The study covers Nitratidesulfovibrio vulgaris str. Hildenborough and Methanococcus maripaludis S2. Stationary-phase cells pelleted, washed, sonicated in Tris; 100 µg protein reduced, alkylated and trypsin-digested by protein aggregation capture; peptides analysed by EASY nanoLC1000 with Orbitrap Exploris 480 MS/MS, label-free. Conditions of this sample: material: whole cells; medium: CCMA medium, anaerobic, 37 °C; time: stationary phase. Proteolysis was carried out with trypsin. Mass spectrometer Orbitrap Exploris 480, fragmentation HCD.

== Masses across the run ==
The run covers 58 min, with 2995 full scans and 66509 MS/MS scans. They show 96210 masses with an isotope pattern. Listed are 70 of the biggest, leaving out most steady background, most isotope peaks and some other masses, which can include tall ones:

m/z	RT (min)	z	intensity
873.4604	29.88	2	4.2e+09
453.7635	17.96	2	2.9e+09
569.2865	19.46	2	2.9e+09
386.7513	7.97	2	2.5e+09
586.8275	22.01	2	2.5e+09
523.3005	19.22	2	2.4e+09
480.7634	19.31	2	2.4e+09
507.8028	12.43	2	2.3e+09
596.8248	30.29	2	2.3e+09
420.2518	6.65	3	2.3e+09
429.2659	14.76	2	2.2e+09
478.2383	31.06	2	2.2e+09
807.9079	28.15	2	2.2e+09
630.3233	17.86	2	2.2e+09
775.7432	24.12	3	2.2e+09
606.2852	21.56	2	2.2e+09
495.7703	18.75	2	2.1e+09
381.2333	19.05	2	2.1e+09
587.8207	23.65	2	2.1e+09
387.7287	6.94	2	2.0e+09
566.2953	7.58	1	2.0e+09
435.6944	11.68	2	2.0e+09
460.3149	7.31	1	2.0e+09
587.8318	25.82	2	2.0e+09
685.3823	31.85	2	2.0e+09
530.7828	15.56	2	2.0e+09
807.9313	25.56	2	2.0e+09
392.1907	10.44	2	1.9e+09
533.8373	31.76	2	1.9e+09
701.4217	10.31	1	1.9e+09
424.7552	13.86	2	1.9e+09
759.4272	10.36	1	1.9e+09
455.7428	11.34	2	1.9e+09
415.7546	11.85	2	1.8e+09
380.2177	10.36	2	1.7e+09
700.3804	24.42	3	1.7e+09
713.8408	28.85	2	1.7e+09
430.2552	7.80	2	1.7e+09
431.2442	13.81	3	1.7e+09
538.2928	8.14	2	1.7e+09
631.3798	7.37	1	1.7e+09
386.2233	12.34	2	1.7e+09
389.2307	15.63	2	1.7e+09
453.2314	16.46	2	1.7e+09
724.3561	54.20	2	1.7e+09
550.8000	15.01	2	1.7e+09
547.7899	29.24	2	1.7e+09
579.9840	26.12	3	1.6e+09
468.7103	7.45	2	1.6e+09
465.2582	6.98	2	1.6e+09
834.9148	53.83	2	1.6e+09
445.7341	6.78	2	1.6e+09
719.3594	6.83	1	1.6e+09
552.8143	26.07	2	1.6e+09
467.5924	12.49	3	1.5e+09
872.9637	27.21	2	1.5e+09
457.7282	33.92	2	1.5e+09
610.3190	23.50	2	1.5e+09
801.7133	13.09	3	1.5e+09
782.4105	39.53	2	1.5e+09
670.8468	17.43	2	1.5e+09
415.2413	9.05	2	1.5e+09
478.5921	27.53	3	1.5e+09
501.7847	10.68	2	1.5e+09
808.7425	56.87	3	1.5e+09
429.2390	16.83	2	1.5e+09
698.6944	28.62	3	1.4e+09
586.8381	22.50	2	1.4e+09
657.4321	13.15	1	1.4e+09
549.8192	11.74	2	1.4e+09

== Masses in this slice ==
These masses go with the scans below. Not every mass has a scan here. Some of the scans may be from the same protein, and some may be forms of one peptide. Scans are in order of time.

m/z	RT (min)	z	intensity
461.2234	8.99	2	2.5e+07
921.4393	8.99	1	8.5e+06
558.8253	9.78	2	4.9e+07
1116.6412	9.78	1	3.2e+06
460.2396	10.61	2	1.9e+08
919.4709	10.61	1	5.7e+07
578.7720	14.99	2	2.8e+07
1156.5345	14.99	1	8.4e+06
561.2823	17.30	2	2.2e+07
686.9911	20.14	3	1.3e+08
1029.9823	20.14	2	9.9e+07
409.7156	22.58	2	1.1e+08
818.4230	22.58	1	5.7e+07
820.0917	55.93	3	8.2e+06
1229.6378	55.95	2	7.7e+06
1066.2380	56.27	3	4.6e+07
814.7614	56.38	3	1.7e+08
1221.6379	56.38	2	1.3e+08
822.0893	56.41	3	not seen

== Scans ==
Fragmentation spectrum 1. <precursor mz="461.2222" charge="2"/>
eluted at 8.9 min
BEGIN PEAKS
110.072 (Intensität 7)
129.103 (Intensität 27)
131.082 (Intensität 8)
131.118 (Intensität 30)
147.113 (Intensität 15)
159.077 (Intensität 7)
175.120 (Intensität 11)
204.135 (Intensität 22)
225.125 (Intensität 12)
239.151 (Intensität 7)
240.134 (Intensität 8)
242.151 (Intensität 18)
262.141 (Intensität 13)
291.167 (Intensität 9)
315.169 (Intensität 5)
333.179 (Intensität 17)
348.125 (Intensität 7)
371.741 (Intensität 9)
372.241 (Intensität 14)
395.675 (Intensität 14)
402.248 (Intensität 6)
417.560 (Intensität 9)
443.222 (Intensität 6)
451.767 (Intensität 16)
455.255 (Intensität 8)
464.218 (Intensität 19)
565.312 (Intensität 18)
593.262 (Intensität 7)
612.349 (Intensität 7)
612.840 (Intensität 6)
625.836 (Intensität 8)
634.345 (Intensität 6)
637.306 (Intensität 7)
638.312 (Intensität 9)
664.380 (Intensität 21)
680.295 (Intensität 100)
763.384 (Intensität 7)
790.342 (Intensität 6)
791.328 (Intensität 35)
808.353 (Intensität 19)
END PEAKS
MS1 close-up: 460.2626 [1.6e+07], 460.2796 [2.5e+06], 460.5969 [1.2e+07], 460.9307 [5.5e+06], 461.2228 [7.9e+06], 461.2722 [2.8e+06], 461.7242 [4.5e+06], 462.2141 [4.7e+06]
Candidates:
1. LQSEMADK, probability 0.99
Ions assigned: 147.113 -> y1 | 262.141 -> y2 | 333.179 -> y3 | 464.218 -> y4 | 593.262 -> y5 | 680.295 -> y6 | 808.353 -> y7 | 242.151 -> b2 | 129.103 -> y1-18 | 315.169 -> y3-18 | 790.342 -> y7-18 | 791.328 -> y7-17 | 395.675 -> y7-18^2 | 225.125 -> b2-17 | 348.125 -> internal SEM

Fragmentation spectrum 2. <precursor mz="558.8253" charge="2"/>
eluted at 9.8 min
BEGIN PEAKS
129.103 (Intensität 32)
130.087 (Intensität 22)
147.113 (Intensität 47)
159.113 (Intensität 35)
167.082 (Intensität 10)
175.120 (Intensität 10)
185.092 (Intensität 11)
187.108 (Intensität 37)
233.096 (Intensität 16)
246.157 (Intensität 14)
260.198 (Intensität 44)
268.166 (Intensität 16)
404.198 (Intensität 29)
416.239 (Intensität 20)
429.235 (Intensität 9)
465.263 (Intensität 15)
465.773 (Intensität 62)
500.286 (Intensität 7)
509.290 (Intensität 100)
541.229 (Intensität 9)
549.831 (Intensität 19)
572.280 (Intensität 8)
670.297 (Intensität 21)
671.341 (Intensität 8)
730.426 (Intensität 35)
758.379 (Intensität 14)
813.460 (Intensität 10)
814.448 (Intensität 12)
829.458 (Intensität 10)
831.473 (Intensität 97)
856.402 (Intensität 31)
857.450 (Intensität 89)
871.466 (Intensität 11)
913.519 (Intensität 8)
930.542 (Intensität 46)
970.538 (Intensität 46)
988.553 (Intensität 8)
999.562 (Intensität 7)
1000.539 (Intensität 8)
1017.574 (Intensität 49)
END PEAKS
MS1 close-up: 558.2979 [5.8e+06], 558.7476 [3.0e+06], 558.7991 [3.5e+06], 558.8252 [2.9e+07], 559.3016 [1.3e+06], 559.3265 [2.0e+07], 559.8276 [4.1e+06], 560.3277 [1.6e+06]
Candidates:
1. VSVTGRQELK, probability 0.99
Ions assigned: 147.113 -> y1 | 260.198 -> y2 | 730.426 -> y6 | 831.473 -> y7 | 416.239 -> y7^2 | 930.542 -> y8 | 465.773 -> y8^2 | 1017.574 -> y9 | 509.290 -> y9^2 | 187.108 -> b2 | 857.450 -> b8 | 970.538 -> b9 | 129.103 -> y1-18 | 130.087 -> y1-17 | 813.460 -> y7-18 | 814.448 -> y7-17 | 913.519 -> y8-17 | 999.562 -> y9-18 | 1000.539 -> y9-17 | 500.286 -> y9-18^2 | 268.166 -> b3-18 | 159.113 -> a2 | 829.458 -> a8

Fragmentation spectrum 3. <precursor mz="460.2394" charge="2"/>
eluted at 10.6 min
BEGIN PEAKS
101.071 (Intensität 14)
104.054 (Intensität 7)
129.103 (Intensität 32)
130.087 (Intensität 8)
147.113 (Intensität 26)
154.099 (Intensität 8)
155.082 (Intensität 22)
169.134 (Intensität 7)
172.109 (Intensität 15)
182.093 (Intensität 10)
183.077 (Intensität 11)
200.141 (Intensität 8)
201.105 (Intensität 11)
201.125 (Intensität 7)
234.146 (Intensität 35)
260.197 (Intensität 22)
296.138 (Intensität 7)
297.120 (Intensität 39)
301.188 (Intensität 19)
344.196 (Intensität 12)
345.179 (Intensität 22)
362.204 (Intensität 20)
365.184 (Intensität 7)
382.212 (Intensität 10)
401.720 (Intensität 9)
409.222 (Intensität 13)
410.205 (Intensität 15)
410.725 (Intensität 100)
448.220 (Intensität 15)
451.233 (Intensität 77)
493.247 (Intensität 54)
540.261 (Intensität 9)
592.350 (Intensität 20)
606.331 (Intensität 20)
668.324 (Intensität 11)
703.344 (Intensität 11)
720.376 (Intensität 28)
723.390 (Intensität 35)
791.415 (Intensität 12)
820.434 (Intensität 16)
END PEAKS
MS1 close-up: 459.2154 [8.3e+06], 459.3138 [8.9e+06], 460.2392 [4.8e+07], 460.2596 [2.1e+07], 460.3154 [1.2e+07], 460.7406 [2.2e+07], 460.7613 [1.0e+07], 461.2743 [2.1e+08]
Candidates:
1. QANLMQSK, probability 0.99
Ions assigned: 147.113 -> y1 | 234.146 -> y2 | 362.204 -> y3 | 493.247 -> y4 | 606.331 -> y5 | 720.376 -> y6 | 791.415 -> y7 | 129.103 -> y1-18 | 130.087 -> y1-17 | 344.196 -> y3-18 | 345.179 -> y3-17 | 703.344 -> y6-17 | 182.093 -> b2-18 | 183.077 -> b2-17 | 296.138 -> b3-18 | 297.120 -> b3-17 | 409.222 -> b4-18 | 410.205 -> b4-17 | 540.261 -> b5-18 | 668.324 -> b6-18 | 101.071 -> a1 | 172.109 -> a2 | 451.233 -> p-18^2 | 104.054 -> immonium M

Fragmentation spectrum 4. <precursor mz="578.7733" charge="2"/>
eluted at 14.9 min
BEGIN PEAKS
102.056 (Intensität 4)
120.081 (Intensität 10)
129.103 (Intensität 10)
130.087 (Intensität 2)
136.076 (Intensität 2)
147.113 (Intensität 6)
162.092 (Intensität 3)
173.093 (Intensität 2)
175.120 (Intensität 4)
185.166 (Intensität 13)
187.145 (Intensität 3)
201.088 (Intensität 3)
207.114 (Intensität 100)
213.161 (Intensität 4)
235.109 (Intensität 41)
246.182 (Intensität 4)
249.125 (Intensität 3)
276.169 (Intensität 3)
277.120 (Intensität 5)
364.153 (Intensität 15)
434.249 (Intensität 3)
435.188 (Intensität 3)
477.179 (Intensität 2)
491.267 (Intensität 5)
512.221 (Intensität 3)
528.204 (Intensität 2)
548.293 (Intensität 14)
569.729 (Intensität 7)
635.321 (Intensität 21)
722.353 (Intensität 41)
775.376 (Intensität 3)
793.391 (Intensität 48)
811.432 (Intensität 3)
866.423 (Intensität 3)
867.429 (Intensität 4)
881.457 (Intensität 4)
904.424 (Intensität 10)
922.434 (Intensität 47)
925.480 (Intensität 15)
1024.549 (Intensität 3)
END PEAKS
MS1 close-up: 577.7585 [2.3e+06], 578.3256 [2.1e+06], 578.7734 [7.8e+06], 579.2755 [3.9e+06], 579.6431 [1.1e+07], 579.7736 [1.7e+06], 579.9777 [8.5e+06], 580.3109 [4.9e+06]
Candidates:
1. SFEASSGGGMVK, probability 0.99
Ions assigned: 147.113 -> y1 | 246.182 -> y2 | 434.249 -> y4 | 491.267 -> y5 | 548.293 -> y6 | 635.321 -> y7 | 722.353 -> y8 | 793.391 -> y9 | 922.434 -> y10 | 235.109 -> b2 | 364.153 -> b3 | 435.188 -> b4 | 129.103 -> y1-18 | 130.087 -> y1-17 | 775.376 -> y9-18 | 904.424 -> y10-18 | 207.114 -> a2 | 173.093 -> internal EA-28 | 201.088 -> internal EA | 249.125 -> internal FE-28 | 277.120 -> internal FE | 102.056 -> immonium E | 120.081 -> immonium F

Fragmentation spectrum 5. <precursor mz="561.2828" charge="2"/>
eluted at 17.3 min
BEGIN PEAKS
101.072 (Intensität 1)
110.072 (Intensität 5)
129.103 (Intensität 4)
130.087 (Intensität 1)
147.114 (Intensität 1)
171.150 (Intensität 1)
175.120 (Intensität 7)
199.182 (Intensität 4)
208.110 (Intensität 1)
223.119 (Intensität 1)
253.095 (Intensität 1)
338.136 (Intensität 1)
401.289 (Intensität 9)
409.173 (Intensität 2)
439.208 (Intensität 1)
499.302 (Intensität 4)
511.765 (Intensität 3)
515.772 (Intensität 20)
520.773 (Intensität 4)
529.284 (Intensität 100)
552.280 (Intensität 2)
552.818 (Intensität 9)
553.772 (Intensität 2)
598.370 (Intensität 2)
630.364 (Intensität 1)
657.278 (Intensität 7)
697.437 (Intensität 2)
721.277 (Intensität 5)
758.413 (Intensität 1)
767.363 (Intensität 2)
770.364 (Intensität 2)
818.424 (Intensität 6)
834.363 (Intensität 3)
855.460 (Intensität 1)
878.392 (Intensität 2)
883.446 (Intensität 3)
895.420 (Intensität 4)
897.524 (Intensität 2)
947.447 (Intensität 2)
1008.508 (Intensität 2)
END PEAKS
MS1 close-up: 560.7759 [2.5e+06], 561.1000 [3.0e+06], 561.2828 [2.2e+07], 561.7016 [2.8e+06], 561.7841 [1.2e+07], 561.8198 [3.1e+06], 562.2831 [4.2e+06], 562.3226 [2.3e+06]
Candidates:
1. M[Oxidation]RGMNDLLR, probability 0.98
Ions assigned: 175.120 -> y1 | 401.289 -> y3 | 630.364 -> y5 | 818.424 -> y7 | 721.277 -> b6 | 834.363 -> b7 | 947.447 -> b8 | 657.278 -> b6-64 | 770.364 -> b7-64 | 409.173 -> b7-17^2 | 883.446 -> b8-64 | 529.284 -> p-64^2 | 552.280 -> p-18^2

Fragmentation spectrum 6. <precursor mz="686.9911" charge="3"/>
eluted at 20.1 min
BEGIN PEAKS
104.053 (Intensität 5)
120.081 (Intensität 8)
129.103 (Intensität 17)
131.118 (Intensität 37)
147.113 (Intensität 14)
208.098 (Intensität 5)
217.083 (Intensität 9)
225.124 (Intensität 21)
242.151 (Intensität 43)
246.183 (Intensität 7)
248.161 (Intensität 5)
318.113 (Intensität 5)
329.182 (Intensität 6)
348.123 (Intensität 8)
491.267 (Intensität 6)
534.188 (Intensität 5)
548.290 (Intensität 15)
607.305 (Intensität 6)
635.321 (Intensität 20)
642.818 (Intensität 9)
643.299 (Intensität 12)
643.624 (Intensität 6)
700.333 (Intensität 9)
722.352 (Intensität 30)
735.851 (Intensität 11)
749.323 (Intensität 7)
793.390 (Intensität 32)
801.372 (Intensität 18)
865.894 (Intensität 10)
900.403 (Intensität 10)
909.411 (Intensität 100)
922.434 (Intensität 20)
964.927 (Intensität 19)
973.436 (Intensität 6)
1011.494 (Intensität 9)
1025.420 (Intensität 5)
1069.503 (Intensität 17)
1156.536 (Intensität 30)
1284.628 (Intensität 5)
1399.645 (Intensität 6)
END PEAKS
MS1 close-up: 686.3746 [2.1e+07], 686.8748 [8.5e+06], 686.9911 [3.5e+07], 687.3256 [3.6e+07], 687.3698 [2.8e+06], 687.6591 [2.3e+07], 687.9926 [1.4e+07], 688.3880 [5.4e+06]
Compared with scan 4, the neutral mass is about 902.42 Da heavier. Shared peaks include that scan's y1, y2, y5, y6, y7, y8, y9 and y10.
Candidates:
1. LQSEMADKSFEASSGGGMVK, probability 0.99
Ions assigned: 147.113 -> y1 | 246.183 -> y2 | 491.267 -> y5 | 548.290 -> y6 | 635.321 -> y7 | 722.352 -> y8 | 793.390 -> y9 | 922.434 -> y10 | 1069.503 -> y11 | 1156.536 -> y12 | 1284.628 -> y13 | 642.818 -> y13^2 | 700.333 -> y14^2 | 735.851 -> y15^2 | 801.372 -> y16^2 | 865.894 -> y17^2 | 909.411 -> y18^2 | 973.436 -> y19^2 | 242.151 -> b2 | 329.182 -> b3 | 129.103 -> y1-18 | 900.403 -> y18-18^2 | 964.927 -> y19-17^2 | 225.124 -> b2-17 | 217.083 -> internal SE | 318.113 -> internal MAD | 348.123 -> internal SEM | 104.053 -> immonium M | 120.081 -> immonium F

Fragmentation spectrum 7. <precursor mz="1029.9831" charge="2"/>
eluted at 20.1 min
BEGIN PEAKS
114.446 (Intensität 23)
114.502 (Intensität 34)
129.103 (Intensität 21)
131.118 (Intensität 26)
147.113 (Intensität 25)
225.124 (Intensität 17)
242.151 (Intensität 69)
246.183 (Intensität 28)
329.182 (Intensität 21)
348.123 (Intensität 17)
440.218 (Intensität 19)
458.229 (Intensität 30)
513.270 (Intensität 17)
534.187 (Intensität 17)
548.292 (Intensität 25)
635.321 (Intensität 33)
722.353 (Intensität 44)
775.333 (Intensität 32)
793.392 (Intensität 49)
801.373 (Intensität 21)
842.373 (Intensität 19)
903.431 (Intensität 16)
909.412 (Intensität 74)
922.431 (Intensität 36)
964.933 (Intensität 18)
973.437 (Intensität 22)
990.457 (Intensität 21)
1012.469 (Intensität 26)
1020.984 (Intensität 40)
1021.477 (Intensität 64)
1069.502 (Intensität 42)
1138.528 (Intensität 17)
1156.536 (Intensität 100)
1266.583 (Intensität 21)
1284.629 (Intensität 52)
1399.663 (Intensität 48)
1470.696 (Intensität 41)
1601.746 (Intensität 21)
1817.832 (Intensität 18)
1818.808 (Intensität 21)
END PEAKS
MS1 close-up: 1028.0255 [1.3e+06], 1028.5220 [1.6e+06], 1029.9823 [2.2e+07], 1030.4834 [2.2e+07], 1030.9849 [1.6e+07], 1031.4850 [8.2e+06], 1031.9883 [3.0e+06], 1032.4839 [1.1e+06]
The same neutral mass as scan 6, in a different charge state and at about the same time. Recurring here: scan 6's y9, y10, y11, y12, y13, y16^2, y18^2 and y19^2.
Candidates:
1. LQSEMADKSFEASSGGGMVK, probability 0.99
Ions assigned: 147.113 -> y1 | 246.183 -> y2 | 548.292 -> y6 | 635.321 -> y7 | 722.353 -> y8 | 793.392 -> y9 | 922.431 -> y10 | 1069.502 -> y11 | 1156.536 -> y12 | 1284.629 -> y13 | 1399.663 -> y14 | 1470.696 -> y15 | 1601.746 -> y16 | 801.373 -> y16^2 | 1817.832 -> y18 | 909.412 -> y18^2 | 973.437 -> y19^2 | 242.151 -> b2 | 329.182 -> b3 | 458.229 -> b4 | 775.333 -> b7 | 903.431 -> b8 | 990.457 -> b9 | 1266.583 -> b11 | 129.103 -> y1-18 | 1138.528 -> y12-18 | 964.933 -> y19-17^2 | 225.124 -> b2-17 | 440.218 -> b4-18 | 1020.984 -> p-18^2 | 1021.477 -> p-17^2 | 348.123 -> internal SEM

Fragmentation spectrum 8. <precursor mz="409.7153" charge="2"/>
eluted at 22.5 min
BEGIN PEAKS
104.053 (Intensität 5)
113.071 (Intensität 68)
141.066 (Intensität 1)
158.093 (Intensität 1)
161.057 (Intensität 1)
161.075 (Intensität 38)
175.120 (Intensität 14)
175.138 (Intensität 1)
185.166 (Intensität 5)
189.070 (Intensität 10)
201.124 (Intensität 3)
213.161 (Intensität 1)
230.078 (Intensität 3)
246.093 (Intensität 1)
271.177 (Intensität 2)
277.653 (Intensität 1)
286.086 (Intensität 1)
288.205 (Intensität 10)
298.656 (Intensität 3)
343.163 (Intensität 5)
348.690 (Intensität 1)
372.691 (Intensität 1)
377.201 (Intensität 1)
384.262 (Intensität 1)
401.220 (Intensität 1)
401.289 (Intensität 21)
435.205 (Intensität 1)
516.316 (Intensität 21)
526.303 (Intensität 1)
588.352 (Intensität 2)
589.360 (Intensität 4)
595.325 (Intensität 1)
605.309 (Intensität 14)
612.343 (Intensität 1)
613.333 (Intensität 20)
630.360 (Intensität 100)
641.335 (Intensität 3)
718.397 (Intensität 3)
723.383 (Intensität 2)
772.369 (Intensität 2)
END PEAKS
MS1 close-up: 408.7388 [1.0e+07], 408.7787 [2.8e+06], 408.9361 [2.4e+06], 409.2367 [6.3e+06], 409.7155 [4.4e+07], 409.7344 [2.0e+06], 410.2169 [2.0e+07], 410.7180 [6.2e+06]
Relative to scan 5, the neutral mass is about 303.13 Da lighter. The peaks in common include scan 5's y1, y3 and y5.
Candidates:
1. GMNDLLR, probability 0.99
Ions assigned: 175.120 -> y1 | 288.205 -> y2 | 401.289 -> y3 | 516.316 -> y4 | 630.360 -> y5 | 189.070 -> b2 | 158.093 -> y1-17 | 271.177 -> y2-17 | 384.262 -> y3-17 | 612.343 -> y5-18 | 613.333 -> y5-17 | 372.691 -> y6-17^2 | 286.086 -> b3-17 | 161.075 -> a2 | 230.078 -> internal ND | 246.093 -> internal MN | 343.163 -> internal NDL | 104.053 -> immonium M

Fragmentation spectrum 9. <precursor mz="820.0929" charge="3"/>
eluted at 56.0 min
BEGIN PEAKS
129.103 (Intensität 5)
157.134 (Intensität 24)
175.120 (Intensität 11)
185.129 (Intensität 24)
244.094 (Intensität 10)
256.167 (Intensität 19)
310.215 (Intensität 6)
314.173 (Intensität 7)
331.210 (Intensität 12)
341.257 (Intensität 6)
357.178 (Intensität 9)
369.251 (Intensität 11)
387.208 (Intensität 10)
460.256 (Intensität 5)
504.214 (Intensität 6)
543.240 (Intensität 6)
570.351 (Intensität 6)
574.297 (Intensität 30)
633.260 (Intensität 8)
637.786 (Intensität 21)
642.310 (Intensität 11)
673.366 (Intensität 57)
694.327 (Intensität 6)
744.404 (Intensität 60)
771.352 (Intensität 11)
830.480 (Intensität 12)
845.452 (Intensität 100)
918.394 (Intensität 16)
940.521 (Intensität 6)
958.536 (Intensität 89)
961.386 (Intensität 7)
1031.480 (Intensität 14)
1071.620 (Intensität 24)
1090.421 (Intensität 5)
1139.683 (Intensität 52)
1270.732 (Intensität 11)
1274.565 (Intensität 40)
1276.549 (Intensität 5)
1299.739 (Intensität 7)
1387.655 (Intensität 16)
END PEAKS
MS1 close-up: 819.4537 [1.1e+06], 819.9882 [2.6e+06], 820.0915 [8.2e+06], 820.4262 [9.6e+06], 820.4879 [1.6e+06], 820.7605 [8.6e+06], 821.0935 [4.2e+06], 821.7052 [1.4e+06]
Candidates:
1. ALEGGDVEM[Oxidation]LQDLILTAVNEGVR, probability 0.99
Ions assigned: 175.120 -> y1 | 331.210 -> y3 | 460.256 -> y4 | 574.297 -> y5 | 673.366 -> y6 | 744.404 -> y7 | 845.452 -> y8 | 958.536 -> y9 | 1071.620 -> y10 | 1299.739 -> y12 | 185.129 -> b2 | 314.173 -> b3 | 543.240 -> b6 | 642.310 -> b7 | 771.352 -> b8 | 918.394 -> b9 | 1031.480 -> b10 | 1274.565 -> b12 | 1387.655 -> b13 | 940.521 -> y9-18 | 157.134 -> a2 | 244.094 -> internal QD | 357.178 -> internal LQD | 504.214 -> internal M[Oxidation]LQD
Likely co-fragmented peptide: ALAIMPLVGIAETLAR/2 at m/z 819.99, with 256.167 -> b3 | 369.251 -> b4 | 830.480 -> y8 | 1139.683 -> y11 | 1270.732 -> y12

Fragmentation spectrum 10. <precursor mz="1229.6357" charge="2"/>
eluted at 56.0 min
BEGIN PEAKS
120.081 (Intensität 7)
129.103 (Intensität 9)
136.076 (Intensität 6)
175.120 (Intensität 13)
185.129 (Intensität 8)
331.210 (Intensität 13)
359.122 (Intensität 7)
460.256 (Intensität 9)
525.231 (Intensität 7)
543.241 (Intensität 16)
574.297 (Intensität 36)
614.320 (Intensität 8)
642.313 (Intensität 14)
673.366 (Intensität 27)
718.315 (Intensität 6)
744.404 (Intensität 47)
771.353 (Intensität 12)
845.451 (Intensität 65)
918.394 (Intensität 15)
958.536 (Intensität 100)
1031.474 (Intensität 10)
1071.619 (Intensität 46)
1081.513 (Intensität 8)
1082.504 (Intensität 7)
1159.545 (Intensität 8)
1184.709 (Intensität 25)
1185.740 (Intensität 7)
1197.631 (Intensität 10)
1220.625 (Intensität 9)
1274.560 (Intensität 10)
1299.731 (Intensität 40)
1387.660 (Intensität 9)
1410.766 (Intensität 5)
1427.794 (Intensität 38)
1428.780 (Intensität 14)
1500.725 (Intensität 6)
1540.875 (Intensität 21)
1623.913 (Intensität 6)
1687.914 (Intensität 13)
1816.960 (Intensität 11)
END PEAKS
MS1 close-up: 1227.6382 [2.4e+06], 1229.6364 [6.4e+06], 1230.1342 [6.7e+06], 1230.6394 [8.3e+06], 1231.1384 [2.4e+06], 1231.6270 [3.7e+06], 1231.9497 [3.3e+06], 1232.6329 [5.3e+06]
The same neutral mass as scan 9, in a different charge state and at about the same time. Recurring here: that scan's y4, y5, y6, y7, y8, y9, y10 and y12.
Candidates:
1. ALEGGDVEM[Oxidation]LQDLILTAVNEGVR, probability 0.99
Ions assigned: 175.120 -> y1 | 331.210 -> y3 | 460.256 -> y4 | 574.297 -> y5 | 673.366 -> y6 | 744.404 -> y7 | 845.451 -> y8 | 958.536 -> y9 | 1071.619 -> y10 | 1184.709 -> y11 | 1299.731 -> y12 | 1427.794 -> y13 | 1540.875 -> y14 | 1687.914 -> y15 | 1816.960 -> y16 | 185.129 -> b2 | 543.241 -> b6 | 642.313 -> b7 | 771.353 -> b8 | 918.394 -> b9 | 1031.474 -> b10 | 1159.545 -> b11 | 1274.560 -> b12 | 1387.660 -> b13 | 1500.725 -> b14 | 1410.766 -> y13-17 | 1623.913 -> y15-64 | 525.231 -> b6-18 | 614.320 -> a7 | 1197.631 -> p-64^2 | 1220.625 -> p-18^2 | 359.122 -> internal EGGD

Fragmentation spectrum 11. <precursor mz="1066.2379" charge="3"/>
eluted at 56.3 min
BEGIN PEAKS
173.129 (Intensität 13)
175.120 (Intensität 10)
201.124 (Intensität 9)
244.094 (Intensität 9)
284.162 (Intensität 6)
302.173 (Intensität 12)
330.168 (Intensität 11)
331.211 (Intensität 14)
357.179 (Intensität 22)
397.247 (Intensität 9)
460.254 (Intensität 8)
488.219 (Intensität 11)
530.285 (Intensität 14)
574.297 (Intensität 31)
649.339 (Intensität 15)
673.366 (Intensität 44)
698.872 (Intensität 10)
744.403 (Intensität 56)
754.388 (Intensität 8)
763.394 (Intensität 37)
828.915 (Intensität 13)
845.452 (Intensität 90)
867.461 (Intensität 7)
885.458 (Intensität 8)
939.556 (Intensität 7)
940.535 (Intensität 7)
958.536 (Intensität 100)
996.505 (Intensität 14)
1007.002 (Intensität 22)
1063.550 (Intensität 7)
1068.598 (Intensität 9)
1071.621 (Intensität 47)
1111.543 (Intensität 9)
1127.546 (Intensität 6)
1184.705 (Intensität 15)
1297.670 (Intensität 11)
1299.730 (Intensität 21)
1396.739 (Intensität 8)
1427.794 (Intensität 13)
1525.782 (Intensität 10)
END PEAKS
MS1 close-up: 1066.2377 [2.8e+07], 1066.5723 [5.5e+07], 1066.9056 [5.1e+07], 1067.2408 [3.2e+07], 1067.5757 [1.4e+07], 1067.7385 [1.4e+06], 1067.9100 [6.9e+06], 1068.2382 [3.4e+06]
Relative to scan 9, this peptide measures about 738.44 Da heavier. Shared peaks include scan 9's y4, y5, y6, y7, y8, y9, y10 and y12.
Candidates:
1. SITIDPKALEGGDVEMLQDLILTAVNEGVR, probability 0.99
Ions assigned: 175.120 -> y1 | 331.211 -> y3 | 460.254 -> y4 | 574.297 -> y5 | 673.366 -> y6 | 744.403 -> y7 | 845.452 -> y8 | 958.536 -> y9 | 1071.621 -> y10 | 1184.705 -> y11 | 1299.730 -> y12 | 1427.794 -> y13 | 201.124 -> b2 | 302.173 -> b3 | 530.285 -> b5 | 939.556 -> b9 | 1068.598 -> b10 | 1297.670 -> b13 | 649.339 -> b13^2 | 1396.739 -> b14 | 698.872 -> b14^2 | 1525.782 -> b15 | 763.394 -> b15^2 | 828.915 -> b16^2 | 885.458 -> b17^2 | 1007.002 -> b19^2 | 1063.550 -> b20^2 | 284.162 -> b3-18 | 397.247 -> b4-18 | 754.388 -> b15-18^2 | 173.129 -> a2 | 244.094 -> internal QD | 330.168 -> internal TID | 357.179 -> internal LQD | 488.219 -> internal MLQD

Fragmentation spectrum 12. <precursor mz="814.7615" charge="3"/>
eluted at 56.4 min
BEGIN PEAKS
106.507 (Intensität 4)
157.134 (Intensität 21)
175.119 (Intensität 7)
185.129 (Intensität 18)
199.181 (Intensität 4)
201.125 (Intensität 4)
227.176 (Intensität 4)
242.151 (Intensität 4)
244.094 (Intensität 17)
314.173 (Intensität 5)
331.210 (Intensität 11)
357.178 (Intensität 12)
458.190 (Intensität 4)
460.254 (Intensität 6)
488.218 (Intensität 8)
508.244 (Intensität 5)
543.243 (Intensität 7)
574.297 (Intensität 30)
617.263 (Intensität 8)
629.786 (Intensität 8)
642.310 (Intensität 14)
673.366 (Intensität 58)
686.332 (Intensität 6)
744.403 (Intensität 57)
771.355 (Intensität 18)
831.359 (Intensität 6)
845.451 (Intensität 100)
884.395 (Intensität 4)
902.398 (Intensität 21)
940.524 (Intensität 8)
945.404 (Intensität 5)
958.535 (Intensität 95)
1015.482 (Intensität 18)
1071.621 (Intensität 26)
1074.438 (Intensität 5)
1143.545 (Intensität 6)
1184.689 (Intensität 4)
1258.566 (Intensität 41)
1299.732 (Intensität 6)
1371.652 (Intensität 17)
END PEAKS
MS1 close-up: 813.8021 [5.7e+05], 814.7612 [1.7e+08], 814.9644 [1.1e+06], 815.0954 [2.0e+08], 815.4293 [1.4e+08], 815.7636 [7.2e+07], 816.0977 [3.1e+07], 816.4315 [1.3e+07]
Compared with scan 10, this peptide measures about 15.99 Da lighter. Recurring here: that scan's y4, y5, y6, y7, y8, y9, y10 and y12. Moved by the same mass: that scan's b9 to 902.398, b10 to 1015.482, b11 to 1143.545, b12 to 1258.566, b13 to 1371.652.
Candidates:
1. ALEGGDVEMLQDLILTAVNEGVR, probability 0.99
Ions assigned: 175.119 -> y1 | 331.210 -> y3 | 460.254 -> y4 | 574.297 -> y5 | 673.366 -> y6 | 744.403 -> y7 | 845.451 -> y8 | 958.535 -> y9 | 1071.621 -> y10 | 1299.732 -> y12 | 185.129 -> b2 | 314.173 -> b3 | 543.243 -> b6 | 642.310 -> b7 | 771.355 -> b8 | 902.398 -> b9 | 1015.482 -> b10 | 1143.545 -> b11 | 1258.566 -> b12 | 1371.652 -> b13 | 940.524 -> y9-18 | 157.134 -> a2 | 199.181 -> internal LI-28 | 227.176 -> internal LI | 242.151 -> internal LQ | 244.094 -> internal QD | 357.178 -> internal LQD | 488.218 -> internal MLQD

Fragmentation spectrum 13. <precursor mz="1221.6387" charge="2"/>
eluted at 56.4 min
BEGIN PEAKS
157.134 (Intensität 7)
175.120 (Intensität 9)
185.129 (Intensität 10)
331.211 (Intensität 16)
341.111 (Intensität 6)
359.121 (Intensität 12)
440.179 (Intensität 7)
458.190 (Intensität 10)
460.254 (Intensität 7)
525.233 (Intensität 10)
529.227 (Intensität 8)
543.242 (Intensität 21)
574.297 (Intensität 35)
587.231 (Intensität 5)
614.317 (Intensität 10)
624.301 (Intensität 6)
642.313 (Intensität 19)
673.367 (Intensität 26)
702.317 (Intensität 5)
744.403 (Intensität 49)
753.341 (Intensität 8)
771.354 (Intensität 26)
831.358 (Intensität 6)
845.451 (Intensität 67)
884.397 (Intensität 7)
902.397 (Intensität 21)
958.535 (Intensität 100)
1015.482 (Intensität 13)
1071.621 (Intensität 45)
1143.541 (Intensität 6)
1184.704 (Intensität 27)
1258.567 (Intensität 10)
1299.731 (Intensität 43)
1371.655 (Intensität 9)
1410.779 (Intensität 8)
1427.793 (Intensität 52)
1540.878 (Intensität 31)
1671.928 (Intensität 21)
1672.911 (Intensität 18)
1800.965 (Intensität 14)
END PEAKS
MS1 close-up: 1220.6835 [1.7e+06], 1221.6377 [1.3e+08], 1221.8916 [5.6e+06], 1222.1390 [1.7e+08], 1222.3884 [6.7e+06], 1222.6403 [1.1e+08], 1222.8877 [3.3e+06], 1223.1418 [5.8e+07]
Same neutral mass as scan 12, in a different charge state and at about the same time. Shared peaks include that scan's y4, y5, y6, y7, y8, y9, y10 and y12.
Candidates:
1. ALEGGDVEMLQDLILTAVNEGVR, probability 0.99
Ions assigned: 175.120 -> y1 | 331.211 -> y3 | 460.254 -> y4 | 574.297 -> y5 | 673.367 -> y6 | 744.403 -> y7 | 845.451 -> y8 | 958.535 -> y9 | 1071.621 -> y10 | 1184.704 -> y11 | 1299.731 -> y12 | 1427.793 -> y13 | 1540.878 -> y14 | 1671.928 -> y15 | 1800.965 -> y16 | 185.129 -> b2 | 543.242 -> b6 | 642.313 -> b7 | 771.354 -> b8 | 902.397 -> b9 | 1015.482 -> b10 | 1143.541 -> b11 | 1258.567 -> b12 | 1371.655 -> b13 | 525.233 -> b6-18 | 624.301 -> b7-18 | 753.341 -> b8-18 | 157.134 -> a2 | 614.317 -> a7 | 359.121 -> internal EGGD

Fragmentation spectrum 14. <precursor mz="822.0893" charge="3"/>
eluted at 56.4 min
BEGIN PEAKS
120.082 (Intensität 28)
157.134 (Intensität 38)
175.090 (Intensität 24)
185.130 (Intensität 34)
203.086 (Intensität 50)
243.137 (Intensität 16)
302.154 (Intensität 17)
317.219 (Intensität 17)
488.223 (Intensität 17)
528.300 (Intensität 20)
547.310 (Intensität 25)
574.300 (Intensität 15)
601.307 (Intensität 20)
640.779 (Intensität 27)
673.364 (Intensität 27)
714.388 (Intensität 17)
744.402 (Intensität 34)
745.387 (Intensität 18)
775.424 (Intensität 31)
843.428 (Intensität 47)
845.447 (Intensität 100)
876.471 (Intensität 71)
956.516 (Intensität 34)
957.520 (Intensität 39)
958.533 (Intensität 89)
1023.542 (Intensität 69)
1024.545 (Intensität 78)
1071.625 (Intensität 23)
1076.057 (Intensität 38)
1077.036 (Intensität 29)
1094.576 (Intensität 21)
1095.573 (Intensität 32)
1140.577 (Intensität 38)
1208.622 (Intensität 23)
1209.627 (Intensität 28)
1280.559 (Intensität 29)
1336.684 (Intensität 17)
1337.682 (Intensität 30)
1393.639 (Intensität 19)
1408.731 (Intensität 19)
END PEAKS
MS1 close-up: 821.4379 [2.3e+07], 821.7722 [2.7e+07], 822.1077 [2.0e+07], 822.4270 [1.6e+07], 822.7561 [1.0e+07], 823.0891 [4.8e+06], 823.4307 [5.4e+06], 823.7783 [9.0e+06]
Candidates:
1. ALEGGDVEMLQDLILTAVNEGVR, carrying a sodium ion in place of a proton (+21.982 Da) at an undetermined site, probability 0.40
Ions assigned: 574.300 -> y5 | 673.364 -> y6 | 744.402 -> y7 | 845.447 -> y8 | 958.533 -> y9 | 1071.625 -> y10 | 714.388 -> y13^2 | 1076.057 -> y20^2 | 1140.577 -> y21^2 | 185.130 -> b2 | 1280.559 -> b12 | 1393.639 -> b13 | 157.134 -> a2 | 488.223 -> internal MLQD

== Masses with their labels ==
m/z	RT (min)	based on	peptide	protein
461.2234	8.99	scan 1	LQSEMADK	Nucleoid-associated protein DVU_3199 (Q725L4)
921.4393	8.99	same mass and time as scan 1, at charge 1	LQSEMADK	Nucleoid-associated protein DVU_3199 (Q725L4)
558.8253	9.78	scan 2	VSVTGRQELK	Nucleoid-associated protein DVU_3199 (Q725L4)
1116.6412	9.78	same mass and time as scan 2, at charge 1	VSVTGRQELK	Nucleoid-associated protein DVU_3199 (Q725L4)
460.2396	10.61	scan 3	QANLMQSK	Nucleoid-associated protein DVU_3199 (Q725L4)
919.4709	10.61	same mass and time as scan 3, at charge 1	QANLMQSK	Nucleoid-associated protein DVU_3199 (Q725L4)
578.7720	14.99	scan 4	SFEASSGGGMVK	Nucleoid-associated protein DVU_3199 (Q725L4)
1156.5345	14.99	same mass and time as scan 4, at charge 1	SFEASSGGGMVK	Nucleoid-associated protein DVU_3199 (Q725L4)
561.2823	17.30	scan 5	M[Oxidation]RGMNDLLR	Nucleoid-associated protein DVU_3199 (Q725L4)
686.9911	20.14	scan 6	LQSEMADKSFEASSGGGMVK	Nucleoid-associated protein DVU_3199 (Q725L4)
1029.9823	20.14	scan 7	LQSEMADKSFEASSGGGMVK	Nucleoid-associated protein DVU_3199 (Q725L4)
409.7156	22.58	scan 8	GMNDLLR	Nucleoid-associated protein DVU_3199 (Q725L4)
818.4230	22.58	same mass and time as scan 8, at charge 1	GMNDLLR	Nucleoid-associated protein DVU_3199 (Q725L4)
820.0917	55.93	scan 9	ALEGGDVEM[Oxidation]LQDLILTAVNEGVR	Nucleoid-associated protein DVU_3199 (Q725L4)
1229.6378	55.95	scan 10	ALEGGDVEM[Oxidation]LQDLILTAVNEGVR	Nucleoid-associated protein DVU_3199 (Q725L4)
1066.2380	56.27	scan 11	SITIDPKALEGGDVEMLQDLILTAVNEGVR	Nucleoid-associated protein DVU_3199 (Q725L4)
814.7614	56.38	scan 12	ALEGGDVEMLQDLILTAVNEGVR	Nucleoid-associated protein DVU_3199 (Q725L4)
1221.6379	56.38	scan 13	ALEGGDVEMLQDLILTAVNEGVR	Nucleoid-associated protein DVU_3199 (Q725L4)
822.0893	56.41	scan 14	ALEGGDVEMLQDLILTAVNEGVR plus a sodium ion in place of a proton (+21.982 Da), site not determined (only a guess)	Nucleoid-associated protein DVU_3199 (Q725L4), if the peptide is right

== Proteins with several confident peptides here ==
- Scans 1, 2, 3, 4, 5, 6, 7, 8, 9, 10, 11, 12 and 13: 9 peptides of Nucleoid-associated protein DVU_3199 (DVU_3199, Q725L4, Nitratidesulfovibrio vulgaris). These scans cover residues 1-17 and 21-80 of its 103 residues. Scan 14 may belong here too.